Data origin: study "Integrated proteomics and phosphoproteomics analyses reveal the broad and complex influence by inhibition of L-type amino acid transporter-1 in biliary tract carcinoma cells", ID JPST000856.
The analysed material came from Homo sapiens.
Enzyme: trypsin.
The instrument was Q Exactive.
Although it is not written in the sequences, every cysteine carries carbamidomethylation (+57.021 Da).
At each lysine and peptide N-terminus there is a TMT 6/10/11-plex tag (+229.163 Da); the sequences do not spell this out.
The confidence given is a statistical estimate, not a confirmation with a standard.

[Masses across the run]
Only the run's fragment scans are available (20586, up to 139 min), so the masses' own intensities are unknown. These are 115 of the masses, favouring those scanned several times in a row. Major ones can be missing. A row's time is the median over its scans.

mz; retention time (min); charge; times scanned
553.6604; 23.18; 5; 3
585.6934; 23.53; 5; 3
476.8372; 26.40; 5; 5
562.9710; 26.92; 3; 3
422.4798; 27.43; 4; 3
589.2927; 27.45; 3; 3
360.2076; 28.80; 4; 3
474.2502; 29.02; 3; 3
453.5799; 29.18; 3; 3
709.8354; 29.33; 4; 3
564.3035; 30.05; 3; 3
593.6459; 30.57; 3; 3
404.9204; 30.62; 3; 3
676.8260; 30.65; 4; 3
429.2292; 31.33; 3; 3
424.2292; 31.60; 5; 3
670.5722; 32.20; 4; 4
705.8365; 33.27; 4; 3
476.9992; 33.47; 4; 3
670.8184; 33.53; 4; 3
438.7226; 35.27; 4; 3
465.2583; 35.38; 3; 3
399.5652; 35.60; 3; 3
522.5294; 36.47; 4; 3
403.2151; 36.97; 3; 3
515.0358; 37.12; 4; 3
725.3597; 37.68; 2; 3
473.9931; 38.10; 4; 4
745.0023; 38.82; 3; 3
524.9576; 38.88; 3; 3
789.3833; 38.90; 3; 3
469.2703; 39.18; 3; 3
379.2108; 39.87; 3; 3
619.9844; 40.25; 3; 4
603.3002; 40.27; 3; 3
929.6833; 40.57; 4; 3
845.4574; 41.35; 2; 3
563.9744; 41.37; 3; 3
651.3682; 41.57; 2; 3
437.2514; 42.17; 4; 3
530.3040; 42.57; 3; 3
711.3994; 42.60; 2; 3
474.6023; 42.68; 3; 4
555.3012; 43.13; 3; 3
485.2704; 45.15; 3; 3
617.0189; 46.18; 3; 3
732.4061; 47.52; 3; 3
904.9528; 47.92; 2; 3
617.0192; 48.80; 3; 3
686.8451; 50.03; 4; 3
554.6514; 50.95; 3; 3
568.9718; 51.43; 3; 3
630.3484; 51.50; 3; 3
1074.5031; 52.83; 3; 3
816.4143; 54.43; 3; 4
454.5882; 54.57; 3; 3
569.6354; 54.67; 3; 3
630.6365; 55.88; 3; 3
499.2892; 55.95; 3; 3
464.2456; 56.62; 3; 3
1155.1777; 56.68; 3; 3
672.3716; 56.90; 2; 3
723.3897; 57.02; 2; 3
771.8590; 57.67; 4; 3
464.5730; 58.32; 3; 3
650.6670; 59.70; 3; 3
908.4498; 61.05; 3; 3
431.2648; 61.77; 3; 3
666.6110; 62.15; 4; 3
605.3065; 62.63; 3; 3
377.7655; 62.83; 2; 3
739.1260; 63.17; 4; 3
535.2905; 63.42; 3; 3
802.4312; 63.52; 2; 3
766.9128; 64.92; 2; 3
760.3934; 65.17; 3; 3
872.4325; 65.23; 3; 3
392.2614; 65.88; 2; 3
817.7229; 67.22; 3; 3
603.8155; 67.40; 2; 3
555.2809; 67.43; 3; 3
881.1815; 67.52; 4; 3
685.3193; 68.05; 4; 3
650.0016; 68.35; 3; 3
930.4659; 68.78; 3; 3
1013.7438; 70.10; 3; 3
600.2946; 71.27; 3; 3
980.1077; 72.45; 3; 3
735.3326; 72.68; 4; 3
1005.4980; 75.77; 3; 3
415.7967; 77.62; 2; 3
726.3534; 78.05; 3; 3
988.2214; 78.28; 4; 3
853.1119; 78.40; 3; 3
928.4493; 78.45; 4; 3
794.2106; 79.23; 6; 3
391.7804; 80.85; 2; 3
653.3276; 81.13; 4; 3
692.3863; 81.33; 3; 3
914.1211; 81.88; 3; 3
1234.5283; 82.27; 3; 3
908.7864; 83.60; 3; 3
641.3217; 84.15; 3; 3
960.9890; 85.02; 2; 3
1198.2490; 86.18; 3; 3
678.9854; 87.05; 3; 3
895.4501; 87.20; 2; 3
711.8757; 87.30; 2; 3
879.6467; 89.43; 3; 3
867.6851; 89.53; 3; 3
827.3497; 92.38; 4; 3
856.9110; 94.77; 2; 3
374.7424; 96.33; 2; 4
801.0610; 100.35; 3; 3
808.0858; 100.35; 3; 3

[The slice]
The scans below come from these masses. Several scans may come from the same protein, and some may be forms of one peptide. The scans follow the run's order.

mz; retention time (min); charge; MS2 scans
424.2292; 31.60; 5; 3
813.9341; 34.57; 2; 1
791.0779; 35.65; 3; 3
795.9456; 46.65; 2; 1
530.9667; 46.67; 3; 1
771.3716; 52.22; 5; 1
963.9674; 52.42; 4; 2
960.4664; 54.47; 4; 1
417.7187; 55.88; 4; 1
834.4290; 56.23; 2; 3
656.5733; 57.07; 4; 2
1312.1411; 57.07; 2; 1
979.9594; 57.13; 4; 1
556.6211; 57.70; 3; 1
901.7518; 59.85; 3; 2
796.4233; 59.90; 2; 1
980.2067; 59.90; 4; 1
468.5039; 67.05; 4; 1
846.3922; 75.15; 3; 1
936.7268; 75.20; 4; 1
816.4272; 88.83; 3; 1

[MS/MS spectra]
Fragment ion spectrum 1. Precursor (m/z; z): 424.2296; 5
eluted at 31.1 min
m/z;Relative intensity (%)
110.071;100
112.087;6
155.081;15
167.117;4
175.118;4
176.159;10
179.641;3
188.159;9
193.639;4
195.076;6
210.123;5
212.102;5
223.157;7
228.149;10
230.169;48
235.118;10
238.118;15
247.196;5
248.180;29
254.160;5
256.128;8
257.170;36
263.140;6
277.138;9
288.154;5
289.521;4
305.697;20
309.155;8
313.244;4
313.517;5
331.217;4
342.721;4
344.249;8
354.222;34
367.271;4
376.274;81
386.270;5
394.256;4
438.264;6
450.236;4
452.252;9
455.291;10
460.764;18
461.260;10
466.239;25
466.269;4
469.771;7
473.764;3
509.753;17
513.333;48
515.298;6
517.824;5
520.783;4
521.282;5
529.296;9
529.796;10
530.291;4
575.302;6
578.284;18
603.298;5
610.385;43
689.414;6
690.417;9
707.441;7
Marked peaks: 376.274 [y1 +K] | 513.333 [y2 +H] | 257.170 [y2 2+] | 610.385 [y3 +P] | 305.697 [y3 2+] | 707.441 [y4 +P] | 354.222 [y4 2+] | 386.270 [b1 +R] | 193.639 [b1 2+] | 277.138 [b2 2+ +S[Phospho]] | 509.753 [b6 2+] | 578.284 [b7 2+ +H] | 690.417 [y4-NH3] | 455.291 [b2-H3PO4] | 228.149 [b2-H3PO4 2+] | 460.764 [b6-H3PO4 2+] | 529.296 [b7-H3PO4 2+] | 155.081 [internal PG] | 235.118 [internal HP] | 238.118 [internal PGT-H2O] | 254.160 [internal PR] | 256.128 [internal PGT] | 450.236 [internal PGTPP] | 466.239 [internal PRPD] | 603.298 [internal PRPDH] | 110.071 [imm. H] | 112.087 [imm. R-NH3] | 230.169 [whole tag] | 529.796 [b7-H3PO4 2+ isotope]
Leading candidate: RS[Phospho]PRPDHPGTPPHK - 0.99
From: Wee1-like protein kinase (WEE1, P30291)

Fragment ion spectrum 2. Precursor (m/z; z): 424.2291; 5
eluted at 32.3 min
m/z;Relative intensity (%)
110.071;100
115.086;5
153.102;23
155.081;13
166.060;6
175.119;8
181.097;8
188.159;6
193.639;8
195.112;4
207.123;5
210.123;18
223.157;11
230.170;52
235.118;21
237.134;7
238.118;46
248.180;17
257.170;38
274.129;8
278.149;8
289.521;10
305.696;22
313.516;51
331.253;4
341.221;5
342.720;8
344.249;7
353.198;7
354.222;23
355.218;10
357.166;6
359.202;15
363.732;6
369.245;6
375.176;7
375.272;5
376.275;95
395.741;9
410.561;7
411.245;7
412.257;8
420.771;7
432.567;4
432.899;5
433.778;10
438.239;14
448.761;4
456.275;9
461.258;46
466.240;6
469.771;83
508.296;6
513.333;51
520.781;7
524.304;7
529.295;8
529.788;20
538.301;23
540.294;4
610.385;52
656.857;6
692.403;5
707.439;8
The same precursor as scan 1. A modification may sit on another residue here, which would move the fragments between the two sites. The peaks in common include that scan's b1 2+, y1, y2, y2 2+, y3, y3 2+, y4 and y4 2+.
Marked peaks: 376.275 [y1 +K] | 513.333 [y2 +H] | 257.170 [y2 2+] | 610.385 [y3 +P] | 305.696 [y3 2+] | 707.439 [y4 +P] | 354.222 [y4 2+] | 193.639 [b1 2+ +R] | 363.732 [b4 2+ +SPR] | 412.257 [b5 2+ +P] | 469.771 [b6 2+ +D] | 313.516 [b6 3+] | 538.301 [b7 2+ +H] | 359.202 [b7 3+] | 410.561 [b9 3+ +PG] | 395.741 [y5-H3PO4 2+] | 456.275 [b2-NH3] | 355.218 [b4-NH3 2+] | 461.258 [b6-NH3 2+] | 529.295 [b7-H2O 2+] | 529.788 [b7-NH3 2+] | 656.857 [b10-H3PO4 2+] | 155.081 [internal PG] | 195.112 [internal PP] | 207.123 [internal HP-CO] | 235.118 [internal HP] | 466.240 [internal PRPD] | 110.071 [imm. H] | 230.170 [whole tag]
Leading candidate: RSPRPDHPGT[Phospho]PPHK - 0.99
From: Wee1-like protein kinase (WEE1, P30291)

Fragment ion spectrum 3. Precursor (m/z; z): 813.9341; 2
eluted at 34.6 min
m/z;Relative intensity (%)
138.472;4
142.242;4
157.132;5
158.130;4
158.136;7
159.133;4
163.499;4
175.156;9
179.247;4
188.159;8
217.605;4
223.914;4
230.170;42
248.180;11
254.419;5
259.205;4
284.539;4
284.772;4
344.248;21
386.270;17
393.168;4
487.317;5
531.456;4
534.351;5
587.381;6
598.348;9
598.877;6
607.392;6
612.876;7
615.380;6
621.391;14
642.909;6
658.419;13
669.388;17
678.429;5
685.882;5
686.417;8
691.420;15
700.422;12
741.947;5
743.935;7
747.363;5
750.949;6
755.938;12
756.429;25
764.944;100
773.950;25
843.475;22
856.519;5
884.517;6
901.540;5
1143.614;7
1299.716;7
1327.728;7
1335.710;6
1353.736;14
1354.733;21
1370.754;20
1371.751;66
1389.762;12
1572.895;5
Marked peaks: 386.270 [b1 +R] | 487.317 [b2 +T] | 615.380 [b3 +Q] | 686.417 [b4 +A] | 884.517 [b6 +PT] | 621.391 [b7 2+ +K] | 843.475 [y6-H3PO4] | 1143.614 [y9-H3PO4] | 598.348 [b3-NH3] | 669.388 [b4-NH3] | 612.876 [b7-NH3 2+] | 691.420 [b9-H3PO4 2+] | 587.381 [a3] | 658.419 [a4] | 856.519 [a6] | 764.944 [precursor-H3PO4 2+] | 230.170 [whole tag]
Leading candidate: RTQAPTKAS[Phospho]E - 0.99
From: Large ribosomal subunit protein eL29 (RPL29, P47914)

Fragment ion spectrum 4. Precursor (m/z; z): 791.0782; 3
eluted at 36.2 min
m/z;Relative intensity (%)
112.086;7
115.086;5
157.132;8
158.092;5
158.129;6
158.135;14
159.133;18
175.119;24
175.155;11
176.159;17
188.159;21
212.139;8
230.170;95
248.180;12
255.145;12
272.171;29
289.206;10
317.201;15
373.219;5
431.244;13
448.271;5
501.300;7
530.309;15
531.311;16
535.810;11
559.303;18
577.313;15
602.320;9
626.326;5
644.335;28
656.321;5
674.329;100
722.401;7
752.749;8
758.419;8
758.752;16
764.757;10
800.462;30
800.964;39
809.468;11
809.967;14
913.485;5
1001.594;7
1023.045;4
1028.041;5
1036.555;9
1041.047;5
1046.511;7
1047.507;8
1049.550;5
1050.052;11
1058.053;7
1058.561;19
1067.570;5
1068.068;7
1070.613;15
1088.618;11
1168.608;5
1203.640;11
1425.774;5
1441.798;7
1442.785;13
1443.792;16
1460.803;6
Marked peaks: 175.119 [y1 +R] | 272.171 [y2 +P] | 373.219 [y3 +T] | 644.335 [y6 +PSS] | 1001.594 [y7 +K] | 501.300 [y7 2+] | 317.201 [b1 +S] | 431.244 [b2 +N] | 559.303 [b3 +Q] | 158.092 [y1-NH3] | 255.145 [y2-NH3] | 626.326 [y6-H2O] | 800.462 [y11-H3PO4 2+] | 656.321 [b4-NH3] | 289.206 [a1] | 531.311 [a3] | 530.309 [internal GKD] | 112.086 [imm. R-NH3] | 230.170 [whole tag] | 800.964 [y11-H3PO4 2+ isotope]
Leading candidate: SNQNGKDS[Phospho]KPSSTPR selected as M+1 - 0.95
From: Nucleophosmin (NPM1, P06748)

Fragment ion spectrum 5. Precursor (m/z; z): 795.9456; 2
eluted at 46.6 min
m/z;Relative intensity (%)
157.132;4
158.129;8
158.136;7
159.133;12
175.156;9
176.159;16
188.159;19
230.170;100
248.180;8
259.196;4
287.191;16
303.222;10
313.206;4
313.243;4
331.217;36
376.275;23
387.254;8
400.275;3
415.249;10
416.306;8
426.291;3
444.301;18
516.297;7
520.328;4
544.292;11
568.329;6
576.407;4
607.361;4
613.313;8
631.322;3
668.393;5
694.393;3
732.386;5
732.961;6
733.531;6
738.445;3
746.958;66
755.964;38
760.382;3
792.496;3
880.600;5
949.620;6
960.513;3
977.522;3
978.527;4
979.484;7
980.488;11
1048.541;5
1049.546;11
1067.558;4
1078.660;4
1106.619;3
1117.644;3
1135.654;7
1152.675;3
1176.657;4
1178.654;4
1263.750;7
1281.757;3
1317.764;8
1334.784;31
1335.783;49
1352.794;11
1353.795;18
Marked peaks: 376.275 [y1 +K] | 733.531 [y2 +K] | 880.600 [y3 +F] | 287.191 [b1 +G] | 415.249 [b2 +Q] | 544.292 [b3 +E] | 949.620 [y4-H3PO4] | 1078.660 [y5-H3PO4] | 613.313 [b4-H3PO4] | 760.382 [b5-H3PO4] | 1117.644 [b6-H3PO4] | 259.196 [a1] | 387.254 [a2] | 516.297 [a3] | 746.958 [precursor-H3PO4 2+] | 230.170 [whole tag]
Leading candidate: GQES[Phospho]FKK - 0.99
From: Nucleophosmin (NPM1, P06748)

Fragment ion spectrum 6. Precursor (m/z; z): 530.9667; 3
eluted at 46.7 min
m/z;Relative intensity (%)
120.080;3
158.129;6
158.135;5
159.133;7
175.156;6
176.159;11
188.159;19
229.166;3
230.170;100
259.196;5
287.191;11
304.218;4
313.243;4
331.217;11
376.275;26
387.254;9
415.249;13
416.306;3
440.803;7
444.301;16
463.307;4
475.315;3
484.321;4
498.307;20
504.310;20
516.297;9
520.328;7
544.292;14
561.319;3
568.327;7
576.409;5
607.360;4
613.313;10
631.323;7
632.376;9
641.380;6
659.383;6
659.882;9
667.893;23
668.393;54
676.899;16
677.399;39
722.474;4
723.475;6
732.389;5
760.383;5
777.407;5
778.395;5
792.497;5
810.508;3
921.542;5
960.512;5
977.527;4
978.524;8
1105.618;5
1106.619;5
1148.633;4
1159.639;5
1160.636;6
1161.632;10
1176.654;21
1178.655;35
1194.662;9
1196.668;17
Same neutral mass as scan 5, in a different charge state and at about the same time. The peaks in common include scan 5's b1, b2, b3 and y1.
Marked peaks: 376.275 [y1 +K] | 440.803 [y3 2+ +FK] | 287.191 [b1 +G] | 415.249 [b2 +Q] | 544.292 [b3 +E] | 475.315 [y4-H3PO4 2+] | 613.313 [b4-H3PO4] | 760.383 [b5-H3PO4] | 259.196 [a1] | 387.254 [a2] | 516.297 [a3] | 498.307 [precursor-H3PO4 3+] | 120.080 [imm. F] | 230.170 [whole tag]
Leading candidate: GQES[Phospho]FKK - 0.99
From: Nucleophosmin (NPM1, P06748)

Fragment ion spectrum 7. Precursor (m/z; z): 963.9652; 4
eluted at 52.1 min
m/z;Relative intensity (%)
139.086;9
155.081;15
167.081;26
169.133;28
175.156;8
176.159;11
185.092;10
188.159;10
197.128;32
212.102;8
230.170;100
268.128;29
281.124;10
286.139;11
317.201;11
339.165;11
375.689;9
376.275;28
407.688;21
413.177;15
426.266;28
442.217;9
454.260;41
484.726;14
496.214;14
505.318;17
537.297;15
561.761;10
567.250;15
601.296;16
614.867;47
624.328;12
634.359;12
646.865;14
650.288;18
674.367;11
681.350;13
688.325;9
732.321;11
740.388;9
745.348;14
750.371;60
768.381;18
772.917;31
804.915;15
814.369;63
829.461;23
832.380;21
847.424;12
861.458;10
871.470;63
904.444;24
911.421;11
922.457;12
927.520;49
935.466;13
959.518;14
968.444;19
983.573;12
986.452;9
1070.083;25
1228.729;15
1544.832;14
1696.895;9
Marked peaks: 376.275 [y1 +K] | 505.318 [y2 +E] | 634.359 [y3 +E] | 935.466 [y6 +PGM[Oxidation]] | 646.865 [y7 2+ +K] | 804.915 [y11 2+] | 861.458 [y12 2+ +I] | 959.518 [y14 2+ +PV] | 317.201 [b1 +S] | 454.260 [b2 +H] | 601.296 [b3 +M[Oxidation]] | 688.325 [b4 +S] | 745.348 [b5 +G] | 871.470 [y6-CH4SO] | 1228.729 [y7-CH4SO] | 614.867 [y7-CH4SO 2+] | 1544.832 [y11-CH4SO] | 772.917 [y11-CH4SO 2+] | 829.461 [y12-CH4SO 2+] | 927.520 [y14-CH4SO 2+] | 537.297 [b3-CH4SO] | 624.328 [b4-CH4SO] | 681.350 [b5-CH4SO] | 814.369 [b6-H3PO4] | 407.688 [b6-H3PO4 2+] | 911.421 [b7-H3PO4] | 968.444 [b8-H3PO4] | 484.726 [b8-H3PO4 2+] | 561.761 [b10-H3PO4 2+] | 426.266 [a2] | 212.102 [internal GPG] | 268.128 [internal PST-H2O] | 286.139 [internal PST] | 413.177 [internal PGGSN] | 230.170 [whole tag]
Leading candidate: SHM[Oxidation]SGS[Phospho]PGPGGSNTAPSTPVIGGSDKPGM[Oxidation]EEK - 0.70; else SHM[Oxidation]SGSPGPGGSNTAPST[Phospho]PVIGGSDKPGM[Oxidation]EEK - 0.15; else SHM[Oxidation]SGSPGPGGS[Phospho]NTAPSTPVIGGSDKPGM[Oxidation]EEK - 0.05
Positional isomers that this scan does not fully resolve.
From: Extended synaptotagmin-2 (ESYT2, A0FGR8)

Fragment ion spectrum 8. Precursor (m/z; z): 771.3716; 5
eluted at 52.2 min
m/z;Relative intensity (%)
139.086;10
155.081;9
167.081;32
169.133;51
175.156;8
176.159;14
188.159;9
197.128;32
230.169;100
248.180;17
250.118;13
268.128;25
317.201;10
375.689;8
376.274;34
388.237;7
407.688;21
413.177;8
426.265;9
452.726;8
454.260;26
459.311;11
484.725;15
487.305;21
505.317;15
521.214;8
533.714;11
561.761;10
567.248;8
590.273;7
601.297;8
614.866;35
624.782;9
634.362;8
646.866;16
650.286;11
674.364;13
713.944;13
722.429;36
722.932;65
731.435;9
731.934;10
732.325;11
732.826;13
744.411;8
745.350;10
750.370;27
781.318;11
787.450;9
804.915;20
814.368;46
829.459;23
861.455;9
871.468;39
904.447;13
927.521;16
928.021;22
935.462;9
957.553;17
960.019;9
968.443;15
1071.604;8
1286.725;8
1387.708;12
Marked peaks: 376.274 [y1 +K] | 505.317 [y2 +E] | 634.362 [y3 +E] | 935.462 [y6 +PGM[Oxidation]] | 646.866 [y7 2+ +K] | 804.915 [y11 2+] | 861.455 [y12 2+ +I] | 317.201 [b1 +S] | 454.260 [b2 +H] | 601.297 [b3 +M[Oxidation]] | 745.350 [b5 +SG] | 533.714 [b8 2+ +S[Phospho]PG] | 487.305 [y2-H2O] | 871.468 [y6-CH4SO] | 614.866 [y7-CH4SO 2+] | 829.459 [y12-CH4SO 2+] | 814.368 [b6-H3PO4] | 407.688 [b6-H3PO4 2+] | 968.443 [b8-H3PO4] | 484.725 [b8-H3PO4 2+] | 561.761 [b10-H3PO4 2+] | 590.273 [b11-H3PO4 2+] | 781.318 [b14-H2O 2+] | 426.265 [a2] | 413.177 [internal PGGSN] | 230.169 [whole tag]
Leading candidate: SHM[Oxidation]SGS[Phospho]PGPGGSNTAPSTPVIGGSDKPGM[Oxidation]EEK - 0.85
From: Extended synaptotagmin-2 (ESYT2, A0FGR8)

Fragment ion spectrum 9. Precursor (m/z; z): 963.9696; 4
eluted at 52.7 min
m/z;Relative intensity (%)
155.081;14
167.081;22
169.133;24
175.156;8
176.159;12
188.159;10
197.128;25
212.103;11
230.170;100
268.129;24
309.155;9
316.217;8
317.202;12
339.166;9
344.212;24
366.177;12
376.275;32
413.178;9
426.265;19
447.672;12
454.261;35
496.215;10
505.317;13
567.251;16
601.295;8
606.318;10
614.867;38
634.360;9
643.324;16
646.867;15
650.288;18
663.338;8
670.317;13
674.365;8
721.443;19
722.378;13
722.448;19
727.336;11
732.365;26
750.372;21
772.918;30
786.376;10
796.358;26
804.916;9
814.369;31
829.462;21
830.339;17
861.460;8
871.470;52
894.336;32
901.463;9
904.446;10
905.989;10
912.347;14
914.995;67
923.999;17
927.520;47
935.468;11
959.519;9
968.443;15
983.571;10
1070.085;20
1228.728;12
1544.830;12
The same neutral mass as scan 8, at another charge. A modification may sit on another residue here, which would move the fragments between the two sites. Recurring here: that scan's b3, y1, y2, y3, y6, y7 2+, y11 2+ and y12 2+.
Marked peaks: 376.275 [y1 +K] | 505.317 [y2 +E] | 634.360 [y3 +E] | 935.468 [y6 +PGM[Oxidation]] | 646.867 [y7 2+ +K] | 804.916 [y11 2+] | 861.460 [y12 2+ +I] | 959.519 [y14 2+ +PV] | 317.202 [b1 +S] | 454.261 [b2 +H] | 601.295 [b3 +M[Oxidation]] | 912.347 [b6 +S[Phospho]GS] | 871.470 [y6-CH4SO] | 1228.728 [y7-CH4SO] | 614.867 [y7-CH4SO 2+] | 1544.830 [y11-CH4SO] | 772.918 [y11-CH4SO 2+] | 829.462 [y12-CH4SO 2+] | 927.520 [y14-CH4SO 2+] | 670.317 [b4-H3PO4] | 727.336 [b5-H3PO4] | 814.369 [b6-H3PO4] | 894.336 [b6-H2O] | 447.672 [b6-H2O 2+] | 968.443 [b8-H3PO4] | 426.265 [a2] | 212.103 [internal GPG] | 309.155 [internal PGPG] | 339.166 [internal SPGP] | 366.177 [internal PGPGG] | 413.178 [internal PGGSN] | 230.170 [whole tag]
Leading candidate: SHM[Oxidation]S[Phospho]GSPGPGGSNTAPSTPVIGGSDKPGM[Oxidation]EEK - 0.60; else SHM[Oxidation]SGS[Phospho]PGPGGSNTAPSTPVIGGSDKPGM[Oxidation]EEK - 0.25
Positional isomers that this scan does not fully resolve.
From: Extended synaptotagmin-2 (ESYT2, A0FGR8)

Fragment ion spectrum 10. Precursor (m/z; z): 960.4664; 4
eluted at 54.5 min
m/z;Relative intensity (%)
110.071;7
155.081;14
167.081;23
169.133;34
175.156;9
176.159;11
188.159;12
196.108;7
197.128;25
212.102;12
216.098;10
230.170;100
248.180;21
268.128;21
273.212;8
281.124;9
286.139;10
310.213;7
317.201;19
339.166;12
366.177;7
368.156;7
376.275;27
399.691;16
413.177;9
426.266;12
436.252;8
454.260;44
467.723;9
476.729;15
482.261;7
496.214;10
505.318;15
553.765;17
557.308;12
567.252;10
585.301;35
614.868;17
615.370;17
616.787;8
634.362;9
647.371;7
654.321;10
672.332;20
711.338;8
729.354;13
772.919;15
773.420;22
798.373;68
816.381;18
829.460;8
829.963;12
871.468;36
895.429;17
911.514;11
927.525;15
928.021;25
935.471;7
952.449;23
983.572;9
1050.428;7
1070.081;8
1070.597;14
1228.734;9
Marked peaks: 376.275 [y1 +K] | 505.318 [y2 +E] | 634.362 [y3 +E] | 935.471 [y6 +PGM[Oxidation]] | 317.201 [b1 +S] | 454.260 [b2 +H] | 585.301 [b3 +M] | 672.332 [b4 +S] | 729.354 [b5 +G] | 1050.428 [b8 +S[Phospho]PG] | 871.468 [y6-CH4SO] | 1228.734 [y7-CH4SO] | 436.252 [b2-H2O] | 654.321 [b4-H2O] | 711.338 [b5-H2O] | 798.373 [b6-H3PO4] | 399.691 [b6-H3PO4 2+] | 895.429 [b7-H3PO4] | 952.449 [b8-H3PO4] | 476.729 [b8-H3PO4 2+] | 553.765 [b10-H3PO4 2+] | 426.266 [a2] | 557.308 [a3] | 212.102 [internal GPG] | 268.128 [internal PST-H2O] | 286.139 [internal PST] | 310.213 [internal PVI] | 366.177 [internal PGPGG] | 413.177 [internal PGGSN] | 482.261 [internal PSTPV] | 110.071 [imm. H] | 230.170 [whole tag]
Leading candidate: SHMSGS[Phospho]PGPGGSNTAPSTPVIGGSDKPGM[Oxidation]EEK selected as M+2 - 0.90
From: Extended synaptotagmin-2 (ESYT2, A0FGR8)

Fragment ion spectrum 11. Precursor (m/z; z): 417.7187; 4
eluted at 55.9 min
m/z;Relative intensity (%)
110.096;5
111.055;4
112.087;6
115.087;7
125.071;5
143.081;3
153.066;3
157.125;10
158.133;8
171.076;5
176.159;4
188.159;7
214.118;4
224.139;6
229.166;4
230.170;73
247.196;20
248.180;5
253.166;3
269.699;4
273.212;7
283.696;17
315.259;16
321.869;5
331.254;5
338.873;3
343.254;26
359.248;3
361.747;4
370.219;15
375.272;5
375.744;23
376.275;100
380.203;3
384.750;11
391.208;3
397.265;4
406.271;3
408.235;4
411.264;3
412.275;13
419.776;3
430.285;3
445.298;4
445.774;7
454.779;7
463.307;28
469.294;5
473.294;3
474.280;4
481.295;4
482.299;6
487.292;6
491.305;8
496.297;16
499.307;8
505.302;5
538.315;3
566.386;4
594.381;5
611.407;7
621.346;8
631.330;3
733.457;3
Marked peaks: 376.275 [y1 +K] | 463.307 [y2 +S] | 343.254 [b1 +L] | 430.285 [b2 +S] | 359.248 [y1-NH3] | 445.298 [y2-H2O] | 412.275 [b2-H2O] | 499.307 [b3-H3PO4] | 384.750 [b5-H3PO4 2+] | 315.259 [a1] | 112.087 [imm. R-NH3] | 230.170 [whole tag]
Leading candidate: LSS[Phospho]LRAS[Phospho]TSK - 0.40; else LSS[Phospho]LRAST[Phospho]SK - 0.25; else LS[Phospho]SLRAS[Phospho]TSK - 0.15; else LS[Phospho]SLRAST[Phospho]SK - 0.10
Positional isomers that this scan does not fully resolve.
From: Small ribosomal subunit protein eS6 (RPS6, P62753)

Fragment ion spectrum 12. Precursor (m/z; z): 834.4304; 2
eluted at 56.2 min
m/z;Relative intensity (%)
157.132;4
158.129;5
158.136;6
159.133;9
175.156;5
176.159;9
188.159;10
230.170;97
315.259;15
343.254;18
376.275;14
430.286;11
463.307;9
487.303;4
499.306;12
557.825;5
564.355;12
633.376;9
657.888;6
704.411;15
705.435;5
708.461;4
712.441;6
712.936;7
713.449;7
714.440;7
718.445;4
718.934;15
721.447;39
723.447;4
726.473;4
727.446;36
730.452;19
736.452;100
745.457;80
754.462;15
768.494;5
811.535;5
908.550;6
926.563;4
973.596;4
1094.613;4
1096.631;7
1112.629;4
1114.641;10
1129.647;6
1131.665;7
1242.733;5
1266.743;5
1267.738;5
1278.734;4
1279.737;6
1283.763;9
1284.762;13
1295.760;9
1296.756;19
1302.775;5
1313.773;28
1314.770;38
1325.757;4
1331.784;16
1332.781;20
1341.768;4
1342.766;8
Marked peaks: 376.275 [y1 +K] | 463.307 [y2 +S] | 564.355 [y3 +T] | 343.254 [b1 +L] | 430.286 [b2 +S] | 633.376 [y4-H3PO4] | 704.411 [y5-H3PO4] | 973.596 [y7-H3PO4] | 487.303 [y7-H3PO4 2+] | 499.306 [b3-H3PO4] | 768.494 [b5-H3PO4] | 315.259 [a1] | 230.170 [whole tag]
Leading candidate: LSS[Phospho]LRAS[Phospho]TSK - 0.65; else LSS[Phospho]LRAST[Phospho]SK - 0.20
Positional isomers that this scan does not fully resolve.
From: Small ribosomal subunit protein eS6 (RPS6, P62753)

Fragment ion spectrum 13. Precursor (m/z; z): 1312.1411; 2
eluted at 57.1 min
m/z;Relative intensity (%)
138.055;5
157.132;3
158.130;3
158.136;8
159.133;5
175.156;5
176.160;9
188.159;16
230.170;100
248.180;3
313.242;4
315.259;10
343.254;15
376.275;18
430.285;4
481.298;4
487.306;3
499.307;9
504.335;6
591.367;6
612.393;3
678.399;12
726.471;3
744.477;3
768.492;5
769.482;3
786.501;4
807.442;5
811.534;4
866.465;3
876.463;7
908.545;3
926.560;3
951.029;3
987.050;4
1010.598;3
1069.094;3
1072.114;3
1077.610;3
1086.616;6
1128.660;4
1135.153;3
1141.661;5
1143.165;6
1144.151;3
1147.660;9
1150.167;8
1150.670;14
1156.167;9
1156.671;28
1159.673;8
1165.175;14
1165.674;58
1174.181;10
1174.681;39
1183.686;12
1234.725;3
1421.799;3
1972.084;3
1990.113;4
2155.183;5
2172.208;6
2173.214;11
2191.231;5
Marked peaks: 376.275 [y1 +K] | 504.335 [y2 +Q] | 591.367 [y3 +S] | 678.399 [y4 +S] | 807.442 [y5 +E] | 343.254 [b1 +L] | 430.285 [b2 +S] | 866.465 [b5 +S[Phospho]LR] | 487.306 [y2-NH3] | 876.463 [y6-H3PO4] | 1421.799 [y9-H3PO4] | 499.307 [b3-H3PO4] | 612.393 [b4-H3PO4] | 768.492 [b5-H3PO4] | 315.259 [a1] | 230.170 [whole tag]
Leading candidate: LSS[Phospho]LRAS[Phospho]TSKS[Phospho]ESSQK - 0.30; else LSS[Phospho]LRASTS[Phospho]KS[Phospho]ESSQK - 0.15; else LSS[Phospho]LRAST[Phospho]SKS[Phospho]ESSQK - 0.10; else LSSLRAS[Phospho]TS[Phospho]KS[Phospho]ESSQK - 0.10
Positional isomers that this scan does not fully resolve.
From: Small ribosomal subunit protein eS6 (RPS6, P62753), if the peptide is right

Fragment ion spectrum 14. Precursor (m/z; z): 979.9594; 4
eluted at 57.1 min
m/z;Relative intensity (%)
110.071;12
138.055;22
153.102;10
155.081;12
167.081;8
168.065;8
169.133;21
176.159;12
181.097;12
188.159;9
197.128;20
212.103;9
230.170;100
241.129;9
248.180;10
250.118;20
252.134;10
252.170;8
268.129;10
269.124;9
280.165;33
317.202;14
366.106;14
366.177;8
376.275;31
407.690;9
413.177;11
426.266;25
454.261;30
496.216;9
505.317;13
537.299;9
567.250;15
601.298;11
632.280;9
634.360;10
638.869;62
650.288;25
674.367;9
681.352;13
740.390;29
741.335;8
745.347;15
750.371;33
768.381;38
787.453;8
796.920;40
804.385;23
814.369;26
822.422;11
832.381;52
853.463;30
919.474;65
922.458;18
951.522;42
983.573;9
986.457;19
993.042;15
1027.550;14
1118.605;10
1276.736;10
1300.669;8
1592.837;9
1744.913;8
Compared with scan 8, the neutral mass is about 63.99 Da heavier. Recurring here: scan 8's b1, b2, b3, b5, y1, y2 and y3.
Marked peaks: 376.275 [y1 +K] | 505.317 [y2 +E] | 634.360 [y3 +E] | 822.422 [y5 +GM] | 919.474 [y6 +P] | 1276.736 [y7 +K] | 638.869 [y7 2+] | 1592.837 [y11] | 796.920 [y11 2+] | 853.463 [y12 2+ +I] | 951.522 [y14 2+ +PV] | 317.202 [b1 +S] | 454.261 [b2 +H] | 601.298 [b3 +M[Oxidation]] | 745.347 [b5 +SG] | 832.381 [b6 +S] | 986.457 [b8 +PG] | 993.042 [y15-H3PO4 2+] | 537.299 [b3-CH4SO] | 681.352 [b5-CH4SO] | 768.381 [b6-CH4SO] | 814.369 [b6-H2O] | 407.690 [b6-H2O 2+] | 922.458 [b8-CH4SO] | 741.335 [b14-H3PO4 2+] | 426.266 [a2] | 804.385 [a6] | 155.081 [internal PG] | 169.133 [internal PV-CO] | 197.128 [internal PV] | 212.103 [internal GPG] | 252.134 [internal PGP] | 269.124 [internal GPGG] | 366.106 [internal PST[Phospho]] | 366.177 [internal PGPGG] | 110.071 [imm. H] | 230.170 [whole tag]
Leading candidate: SHM[Oxidation]SGSPGPGGS[Phospho]NTAPST[Phospho]PVIGGSDKPGMEEK - 0.55; else SHM[Oxidation]SGSPGPGGSNT[Phospho]APST[Phospho]PVIGGSDKPGMEEK - 0.30
Positional isomers that this scan does not fully resolve.
From: Extended synaptotagmin-2 (ESYT2, A0FGR8)

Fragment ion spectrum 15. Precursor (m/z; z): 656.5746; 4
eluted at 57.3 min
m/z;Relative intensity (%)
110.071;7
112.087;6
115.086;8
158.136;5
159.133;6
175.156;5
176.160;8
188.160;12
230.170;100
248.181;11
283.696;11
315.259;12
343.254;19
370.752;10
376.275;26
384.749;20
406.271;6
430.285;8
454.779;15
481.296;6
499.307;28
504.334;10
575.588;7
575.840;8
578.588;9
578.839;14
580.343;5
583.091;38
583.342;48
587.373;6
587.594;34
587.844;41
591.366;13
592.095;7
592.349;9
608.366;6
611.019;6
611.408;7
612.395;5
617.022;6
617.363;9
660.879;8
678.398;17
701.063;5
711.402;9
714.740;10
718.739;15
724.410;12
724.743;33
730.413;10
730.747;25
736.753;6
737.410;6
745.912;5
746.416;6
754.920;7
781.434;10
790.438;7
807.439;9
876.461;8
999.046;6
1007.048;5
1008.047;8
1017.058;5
Marked peaks: 376.275 [y1 +K] | 504.334 [y2 +Q] | 591.366 [y3 +S] | 678.398 [y4 +S] | 807.439 [y5 +E] | 343.254 [b1 +L] | 430.285 [b2 +S] | 876.461 [y6-H3PO4] | 617.363 [y7-H3PO4 2+] | 660.879 [y8-H3PO4 2+] | 711.402 [y9-H3PO4 2+] | 499.307 [b3-H3PO4] | 612.395 [b4-H3PO4] | 384.749 [b5-H3PO4 2+] | 315.259 [a1] | 112.087 [imm. R-NH3] | 230.170 [whole tag]
Leading candidate: LSS[Phospho]LRAS[Phospho]TSKS[Phospho]ESSQK - 0.70; else LSS[Phospho]LRAST[Phospho]SKS[Phospho]ESSQK - 0.10; else LSS[Phospho]LRAS[Phospho]TS[Phospho]KSESSQK - 0.05; else LSS[Phospho]LRASTS[Phospho]KS[Phospho]ESSQK - 0.05
Positional isomers that this scan does not fully resolve.
From: Small ribosomal subunit protein eS6 (RPS6, P62753)

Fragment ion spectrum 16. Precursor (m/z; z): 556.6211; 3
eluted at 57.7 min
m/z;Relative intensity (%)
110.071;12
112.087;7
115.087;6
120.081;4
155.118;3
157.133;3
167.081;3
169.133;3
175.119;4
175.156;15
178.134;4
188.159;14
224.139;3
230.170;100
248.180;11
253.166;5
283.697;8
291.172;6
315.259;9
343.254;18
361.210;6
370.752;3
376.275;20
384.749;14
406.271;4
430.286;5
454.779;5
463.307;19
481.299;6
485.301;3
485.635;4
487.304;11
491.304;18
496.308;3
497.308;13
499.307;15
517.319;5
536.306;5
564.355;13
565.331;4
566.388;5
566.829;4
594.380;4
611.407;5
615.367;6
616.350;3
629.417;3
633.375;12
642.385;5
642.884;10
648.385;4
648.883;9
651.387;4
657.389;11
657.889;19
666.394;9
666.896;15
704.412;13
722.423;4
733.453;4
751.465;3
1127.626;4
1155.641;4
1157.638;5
Marked peaks: 376.275 [y1 +K] | 463.307 [y2 +S] | 564.355 [y3 +T] | 343.254 [b1 +L] | 430.286 [b2 +S] | 633.375 [y4-H3PO4] | 704.412 [y5-H3PO4] | 487.304 [y7-H3PO4 2+] | 499.307 [b3-H3PO4] | 384.749 [b5-H3PO4 2+] | 315.259 [a1] | 112.087 [imm. R-NH3] | 230.170 [whole tag]
Leading candidate: LSS[Phospho]LRAS[Phospho]TSK - 0.90
From: Small ribosomal subunit protein eS6 (RPS6, P62753)

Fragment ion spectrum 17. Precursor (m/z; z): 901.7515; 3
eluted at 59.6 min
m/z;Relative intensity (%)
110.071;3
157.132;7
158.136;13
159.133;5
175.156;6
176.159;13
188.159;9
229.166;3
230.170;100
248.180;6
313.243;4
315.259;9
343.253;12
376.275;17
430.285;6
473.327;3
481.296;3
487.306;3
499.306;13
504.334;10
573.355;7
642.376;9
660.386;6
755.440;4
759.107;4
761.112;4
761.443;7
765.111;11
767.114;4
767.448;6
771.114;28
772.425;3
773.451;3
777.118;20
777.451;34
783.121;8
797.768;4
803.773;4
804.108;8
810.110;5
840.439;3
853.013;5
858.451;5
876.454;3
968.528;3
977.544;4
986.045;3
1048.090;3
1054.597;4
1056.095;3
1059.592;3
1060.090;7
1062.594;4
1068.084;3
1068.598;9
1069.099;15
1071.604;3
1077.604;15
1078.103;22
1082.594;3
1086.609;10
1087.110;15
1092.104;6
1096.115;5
Marked peaks: 376.275 [y1 +K] | 504.334 [y2 +Q] | 343.253 [b1 +L] | 430.285 [b2 +S] | 487.306 [y2-NH3] | 573.355 [y3-H3PO4] | 660.386 [y4-H3PO4] | 876.454 [y6-H3PO4] | 499.306 [b3-H3PO4] | 315.259 [a1] | 230.170 [whole tag]
Leading candidate: LSS[Phospho]LRAS[Phospho]TS[Phospho]KSESS[Phospho]QK - 0.15; else LSS[Phospho]LRAST[Phospho]S[Phospho]KSESS[Phospho]QK - 0.10; else LSS[Phospho]LRAS[Phospho]T[Phospho]SKSESS[Phospho]QK - 0.10; else LSSLRAS[Phospho]T[Phospho]S[Phospho]KSESS[Phospho]QK - 0.05
Positional isomers that this scan does not fully resolve.
From: Small ribosomal subunit protein eS6 (RPS6, P62753), if the peptide is right

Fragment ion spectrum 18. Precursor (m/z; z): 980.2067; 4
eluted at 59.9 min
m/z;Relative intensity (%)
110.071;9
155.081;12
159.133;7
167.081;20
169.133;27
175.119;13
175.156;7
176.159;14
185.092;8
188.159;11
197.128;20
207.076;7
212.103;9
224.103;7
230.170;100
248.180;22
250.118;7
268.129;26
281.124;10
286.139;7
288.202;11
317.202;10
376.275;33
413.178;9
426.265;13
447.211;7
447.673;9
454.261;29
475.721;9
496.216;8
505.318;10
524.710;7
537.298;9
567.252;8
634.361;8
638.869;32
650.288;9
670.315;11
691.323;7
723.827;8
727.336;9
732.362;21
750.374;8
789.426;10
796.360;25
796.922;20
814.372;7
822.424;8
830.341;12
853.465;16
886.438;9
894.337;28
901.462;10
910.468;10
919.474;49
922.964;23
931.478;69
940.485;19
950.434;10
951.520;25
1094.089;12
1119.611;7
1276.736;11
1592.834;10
Marked peaks: 376.275 [y1 +K] | 505.318 [y2 +E] | 634.361 [y3 +E] | 822.424 [y5 +GM] | 919.474 [y6 +P] | 1276.736 [y7 +K] | 638.869 [y7 2+] | 1592.834 [y11] | 796.922 [y11 2+] | 853.465 [y12 2+ +I] | 951.520 [y14 2+ +PV] | 1094.089 [y17 2+ +PST] | 317.202 [b1 +S] | 454.261 [b2 +H] | 901.462 [y6-H2O] | 537.298 [b3-CH4SO] | 670.315 [b4-H3PO4] | 727.336 [b5-H3PO4] | 894.337 [b6-H3PO4] | 447.673 [b6-H3PO4 2+] | 524.710 [b8-H3PO4 2+] | 426.265 [a2] | 212.103 [internal GPG] | 268.129 [internal PST-H2O] | 286.139 [internal PST] | 413.178 [internal PGGSN] | 110.071 [imm. H] | 230.170 [whole tag]
Leading candidate: SHM[Oxidation]S[Phospho]GS[Phospho]PGPGGSNTAPSTPVIGGSDKPGMEEK selected as M+1 - 0.80; else SHM[Oxidation]S[Phospho]GS[Phospho]PGPGGSN[Deamidated]TAPSTPVIGGSDKPGMEEK - 0.15
The extra dalton could be deamidation or an isotope peak.
From: Extended synaptotagmin-2 (ESYT2, A0FGR8)

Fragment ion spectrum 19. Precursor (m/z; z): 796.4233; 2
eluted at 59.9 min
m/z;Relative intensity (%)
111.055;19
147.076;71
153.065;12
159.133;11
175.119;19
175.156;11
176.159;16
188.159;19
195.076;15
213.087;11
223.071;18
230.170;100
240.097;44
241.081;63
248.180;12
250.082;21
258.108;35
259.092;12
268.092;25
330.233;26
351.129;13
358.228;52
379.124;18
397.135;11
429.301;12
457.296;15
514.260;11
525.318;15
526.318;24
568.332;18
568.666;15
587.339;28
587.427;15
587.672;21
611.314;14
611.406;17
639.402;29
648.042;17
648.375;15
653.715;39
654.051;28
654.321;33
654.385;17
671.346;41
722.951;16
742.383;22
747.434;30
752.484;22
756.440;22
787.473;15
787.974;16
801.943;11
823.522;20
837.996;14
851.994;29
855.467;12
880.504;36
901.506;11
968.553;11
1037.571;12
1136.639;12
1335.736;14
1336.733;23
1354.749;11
Marked peaks: 175.119 [y1 +R] | 671.346 [y6] | 742.383 [y7 +A] | 855.467 [y8 +I] | 968.553 [y9 +L] | 358.228 [b1 +Q] | 457.296 [b2 +V] | 654.321 [y6-NH3] | 1037.571 [y10-H3PO4] | 1136.639 [y11-H3PO4] | 526.318 [b3-H3PO4] | 639.402 [b4-H3PO4] | 752.484 [b5-H3PO4] | 823.522 [b6-H3PO4] | 330.233 [a1] | 429.301 [a2] | 747.434 [precursor-H3PO4 2+] | 230.170 [whole tag]
Leading candidate: QVS[Phospho]LIAPPQSSR - 0.99
From: Isoform 6 of Zinc finger protein 64 (ZFP64, Q9NTW7-4) (or a close relative)

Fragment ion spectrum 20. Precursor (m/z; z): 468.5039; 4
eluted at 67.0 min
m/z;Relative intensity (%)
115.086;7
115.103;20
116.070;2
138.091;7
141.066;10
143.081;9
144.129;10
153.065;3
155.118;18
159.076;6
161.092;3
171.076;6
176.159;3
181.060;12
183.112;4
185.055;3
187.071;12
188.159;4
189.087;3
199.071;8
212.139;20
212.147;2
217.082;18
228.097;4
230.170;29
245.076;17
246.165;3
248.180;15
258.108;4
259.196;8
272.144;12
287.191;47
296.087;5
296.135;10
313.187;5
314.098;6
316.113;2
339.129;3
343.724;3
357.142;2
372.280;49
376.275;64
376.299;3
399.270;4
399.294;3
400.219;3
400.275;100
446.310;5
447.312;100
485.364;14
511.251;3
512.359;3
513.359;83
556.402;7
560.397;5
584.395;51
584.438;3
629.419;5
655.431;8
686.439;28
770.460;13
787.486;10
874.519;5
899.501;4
Marked peaks: 376.275 [y1 +K] | 447.312 [y2 +A] | 560.397 [y3 +I] | 287.191 [b1 +G] | 400.275 [b2 +I] | 513.359 [b3 +L] | 584.395 [b4 +A] | 655.431 [b5 +A] | 770.460 [b6 +D] | 899.501 [b7 +E] | 629.419 [y4-H3PO4] | 686.439 [y5-H3PO4] | 343.724 [y5-H3PO4 2+] | 787.486 [y6-H3PO4] | 874.519 [y7-H3PO4] | 259.196 [a1] | 372.280 [a2] | 485.364 [a3] | 556.402 [a4] | 115.086 [internal AA-CO] | 141.066 [internal TG-H2O] | 143.081 [internal AA] | 159.076 [internal TG] | 161.092 [internal ST-CO] | 171.076 [internal ST-H2O] | 187.071 [internal AD] | 189.087 [internal ST] | 199.071 [internal ES-H2O] | 217.082 [internal ES] | 245.076 [internal DE] | 258.108 [internal AAD] | 316.113 [internal ADE] | 230.170 [whole tag]
Leading candidate: GILAADESTGS[Phospho]IAK - 0.95
From: Fructose-bisphosphate aldolase A (ALDOA, P04075)

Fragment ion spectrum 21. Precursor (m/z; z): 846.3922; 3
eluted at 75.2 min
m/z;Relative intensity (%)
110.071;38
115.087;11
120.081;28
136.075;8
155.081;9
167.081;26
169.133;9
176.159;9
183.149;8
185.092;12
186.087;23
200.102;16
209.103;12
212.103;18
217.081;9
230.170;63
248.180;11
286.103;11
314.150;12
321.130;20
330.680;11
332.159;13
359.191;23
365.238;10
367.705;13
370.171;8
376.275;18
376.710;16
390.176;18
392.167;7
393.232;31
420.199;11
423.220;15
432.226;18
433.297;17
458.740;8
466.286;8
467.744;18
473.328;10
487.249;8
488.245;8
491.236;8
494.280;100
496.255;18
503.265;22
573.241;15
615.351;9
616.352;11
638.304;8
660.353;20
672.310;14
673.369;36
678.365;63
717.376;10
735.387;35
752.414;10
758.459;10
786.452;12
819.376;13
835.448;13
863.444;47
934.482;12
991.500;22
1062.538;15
Marked peaks: 390.176 [y3 +HAY] | 393.232 [b1 +Y] | 494.280 [b2 +T] | 678.365 [b4 +PS] | 735.387 [b5 +G] | 863.444 [b6 +Q] | 934.482 [b7 +A] | 991.500 [b8 +G] | 1062.538 [b9 +A] | 573.241 [y5-H3PO4] | 672.310 [y6-H3PO4] | 819.376 [y7-H3PO4] | 660.353 [b4-H2O] | 717.376 [b5-H2O] | 365.238 [a1] | 466.286 [a2] | 835.448 [a6] | 167.081 [internal PS-H2O] | 185.092 [internal PS] | 186.087 [internal GQ] | 200.102 [internal QA] | 209.103 [internal HA] | 217.081 [internal SE] | 370.171 [internal PSGQ] | 110.071 [imm. H] | 120.081 [imm. F] | 136.075 [imm. Y] | 230.170 [whole tag]
Leading candidate: YTPSGQAGAAASESLFVS[Phospho]NHAY - 0.99
From: Fructose-bisphosphate aldolase A (ALDOA, P04075)

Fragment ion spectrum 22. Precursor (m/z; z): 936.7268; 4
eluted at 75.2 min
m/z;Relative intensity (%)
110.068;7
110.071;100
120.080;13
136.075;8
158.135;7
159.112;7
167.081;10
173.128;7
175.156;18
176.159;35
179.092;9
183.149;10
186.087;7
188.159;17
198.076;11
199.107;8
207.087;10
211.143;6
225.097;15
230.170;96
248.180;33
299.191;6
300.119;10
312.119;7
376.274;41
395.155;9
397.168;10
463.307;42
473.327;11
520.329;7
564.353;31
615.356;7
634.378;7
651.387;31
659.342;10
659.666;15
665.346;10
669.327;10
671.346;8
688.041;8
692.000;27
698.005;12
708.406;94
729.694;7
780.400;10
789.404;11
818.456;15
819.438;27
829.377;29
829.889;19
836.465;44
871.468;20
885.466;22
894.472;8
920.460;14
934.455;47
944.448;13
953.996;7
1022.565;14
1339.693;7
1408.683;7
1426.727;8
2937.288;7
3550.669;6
Marked peaks: 376.274 [y1 +K] | 463.307 [y2 +S] | 564.353 [y3 +T] | 651.387 [y4 +S] | 708.406 [y5 +G] | 836.465 [y6 +Q] | 1022.565 [y8 +SV] | 1339.693 [y11 +STE] | 1426.727 [y12 +S] | 397.168 [b1 +S[Phospho]] | 934.455 [b12 2+] | 698.005 [b14 3+ +HS] | 818.456 [y6-H2O] | 819.438 [y6-NH3] | 944.448 [b7-H3PO4] | 780.400 [b10-H3PO4 2+] | 885.466 [b12-H3PO4 2+] | 953.996 [b13-H3PO4 2+] | 183.149 [internal PL-CO] | 186.087 [internal QG] | 207.087 [internal HS-H2O] | 211.143 [internal PL] | 225.097 [internal HS] | 110.071 [imm. H] | 230.170 [whole tag]
Leading candidate: S[Phospho]TQTAEDKEEPLHSIISSTESVQGSTSK - 0.95
From: Heat shock protein 75 kDa, mitochondrial (TRAP1, Q12931)

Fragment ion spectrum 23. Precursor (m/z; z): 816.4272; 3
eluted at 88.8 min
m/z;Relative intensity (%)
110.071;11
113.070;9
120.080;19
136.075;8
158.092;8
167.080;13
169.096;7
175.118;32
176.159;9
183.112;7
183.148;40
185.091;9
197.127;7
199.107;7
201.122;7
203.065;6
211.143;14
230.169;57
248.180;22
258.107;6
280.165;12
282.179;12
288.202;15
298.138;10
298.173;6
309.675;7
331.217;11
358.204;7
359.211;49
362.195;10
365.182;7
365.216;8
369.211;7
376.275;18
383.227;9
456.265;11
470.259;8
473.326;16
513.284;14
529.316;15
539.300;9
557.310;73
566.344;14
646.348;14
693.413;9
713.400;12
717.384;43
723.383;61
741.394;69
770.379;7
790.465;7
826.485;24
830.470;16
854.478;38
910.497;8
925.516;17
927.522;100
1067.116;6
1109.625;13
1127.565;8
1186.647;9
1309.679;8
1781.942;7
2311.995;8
Marked peaks: 175.118 [y1 +R] | 288.202 [y2 +L] | 646.348 [y5 +TQE] | 717.384 [y6 +A] | 830.470 [y7 +I] | 927.522 [y8 +P] | 359.211 [b1 +E] | 456.265 [b2 +P] | 557.310 [b3 +T] | 741.394 [b5 +PS] | 854.478 [b6 +I] | 925.516 [b7 +A] | 1127.565 [b9 +SD] | 158.092 [y1-NH3] | 910.497 [y8-NH3] | 1109.625 [y10-H3PO4] | 539.300 [b3-H2O] | 723.383 [b5-H2O] | 1309.679 [b11-H3PO4] | 331.217 [a1] | 529.316 [a3] | 713.400 [a5] | 826.485 [a6] | 167.080 [internal PS-H2O] | 183.112 [internal SI-H2O] | 183.148 [internal LP-CO] | 185.091 [internal PS] | 199.107 [internal PT] | 201.122 [internal SI] | 203.065 [internal SD] | 211.143 [internal LP] | 258.107 [internal QE] | 280.165 [internal PSI-H2O] | 282.179 [internal PIA] | 298.173 [internal PSI] | 369.211 [internal PSIA] | 383.227 [internal PIAT] | 230.169 [whole tag]
Leading candidate: EPTPSIASDIS[Phospho]LPIATQELR - 0.98
From: Extended synaptotagmin-2 (ESYT2, A0FGR8)

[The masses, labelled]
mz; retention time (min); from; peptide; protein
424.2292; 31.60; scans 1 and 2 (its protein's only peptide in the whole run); RSPRPDHPGT[Phospho]PPHK; WEE1 (rests on one peptide)
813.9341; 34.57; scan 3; RTQAPTKAS[Phospho]E; RPL29
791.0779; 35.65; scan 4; SNQNGKDS[Phospho]KPSSTPR selected as M+1; NPM1
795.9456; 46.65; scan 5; GQES[Phospho]FKK; NPM1
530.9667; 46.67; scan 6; GQES[Phospho]FKK; NPM1
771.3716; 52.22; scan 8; SHM[Oxidation]SGS[Phospho]PGPGGSNTAPSTPVIGGSDKPGM[Oxidation]EEK; ESYT2
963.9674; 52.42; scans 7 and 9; SHM[Oxidation]SGS[Phospho]PGPGGSNTAPSTPVIGGSDKPGM[Oxidation]EEK (site uncertain); ESYT2
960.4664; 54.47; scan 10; SHMSGS[Phospho]PGPGGSNTAPSTPVIGGSDKPGM[Oxidation]EEK selected as M+2; ESYT2
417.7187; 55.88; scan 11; LSS[Phospho]LRAS[Phospho]TSK (site uncertain); RPS6
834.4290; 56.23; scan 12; LSS[Phospho]LRAS[Phospho]TSK (site uncertain); RPS6
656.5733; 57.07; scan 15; LSS[Phospho]LRAS[Phospho]TSKS[Phospho]ESSQK (site uncertain); RPS6
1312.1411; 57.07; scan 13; LSS[Phospho]LRAS[Phospho]TSKS[Phospho]ESSQK (only a guess); RPS6, if the peptide is right
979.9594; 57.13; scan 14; SHM[Oxidation]SGSPGPGGS[Phospho]NTAPST[Phospho]PVIGGSDKPGMEEK (site uncertain); ESYT2
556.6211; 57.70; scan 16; LSS[Phospho]LRAS[Phospho]TSK; RPS6
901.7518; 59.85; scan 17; LSS[Phospho]LRAS[Phospho]TS[Phospho]KSESS[Phospho]QK (only a guess); RPS6, if the peptide is right
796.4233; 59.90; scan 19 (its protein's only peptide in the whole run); QVS[Phospho]LIAPPQSSR; ZFP64 (or a close relative) (rests on one peptide)
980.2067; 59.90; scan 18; SHM[Oxidation]S[Phospho]GS[Phospho]PGPGGSNTAPSTPVIGGSDKPGMEEK selected as M+1 (uncertain); ESYT2
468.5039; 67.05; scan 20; GILAADESTGS[Phospho]IAK; ALDOA
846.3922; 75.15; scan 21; YTPSGQAGAAASESLFVS[Phospho]NHAY; ALDOA
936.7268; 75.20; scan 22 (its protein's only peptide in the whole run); S[Phospho]TQTAEDKEEPLHSIISSTESVQGSTSK; TRAP1 (rests on one peptide)
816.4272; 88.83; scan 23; EPTPSIASDIS[Phospho]LPIATQELR; ESYT2

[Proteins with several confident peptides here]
- Scans 4, 5 and 6: 2 peptides of Nucleophosmin (NPM1, P06748). These scans cover residues 207-221 and 224-230 of its 294 residues.
- Scans 7, 8, 9, 10, 14, 18 and 23: 2 peptides of Extended synaptotagmin-2 (ESYT2, A0FGR8). These scans cover residues 688-719 and 751-770 of its 921 residues.
- Scans 11, 12, 15 and 16: 2 peptides of Small ribosomal subunit protein eS6 (RPS6, P62753). These scans cover residues 234-249 of its 249 residues. Scans 13 and 17 may belong here too.
- Scans 20 and 21: 2 peptides of Fructose-bisphosphate aldolase A (ALDOA, P04075). These scans cover residues 29-42 and 343-364 of its 364 residues.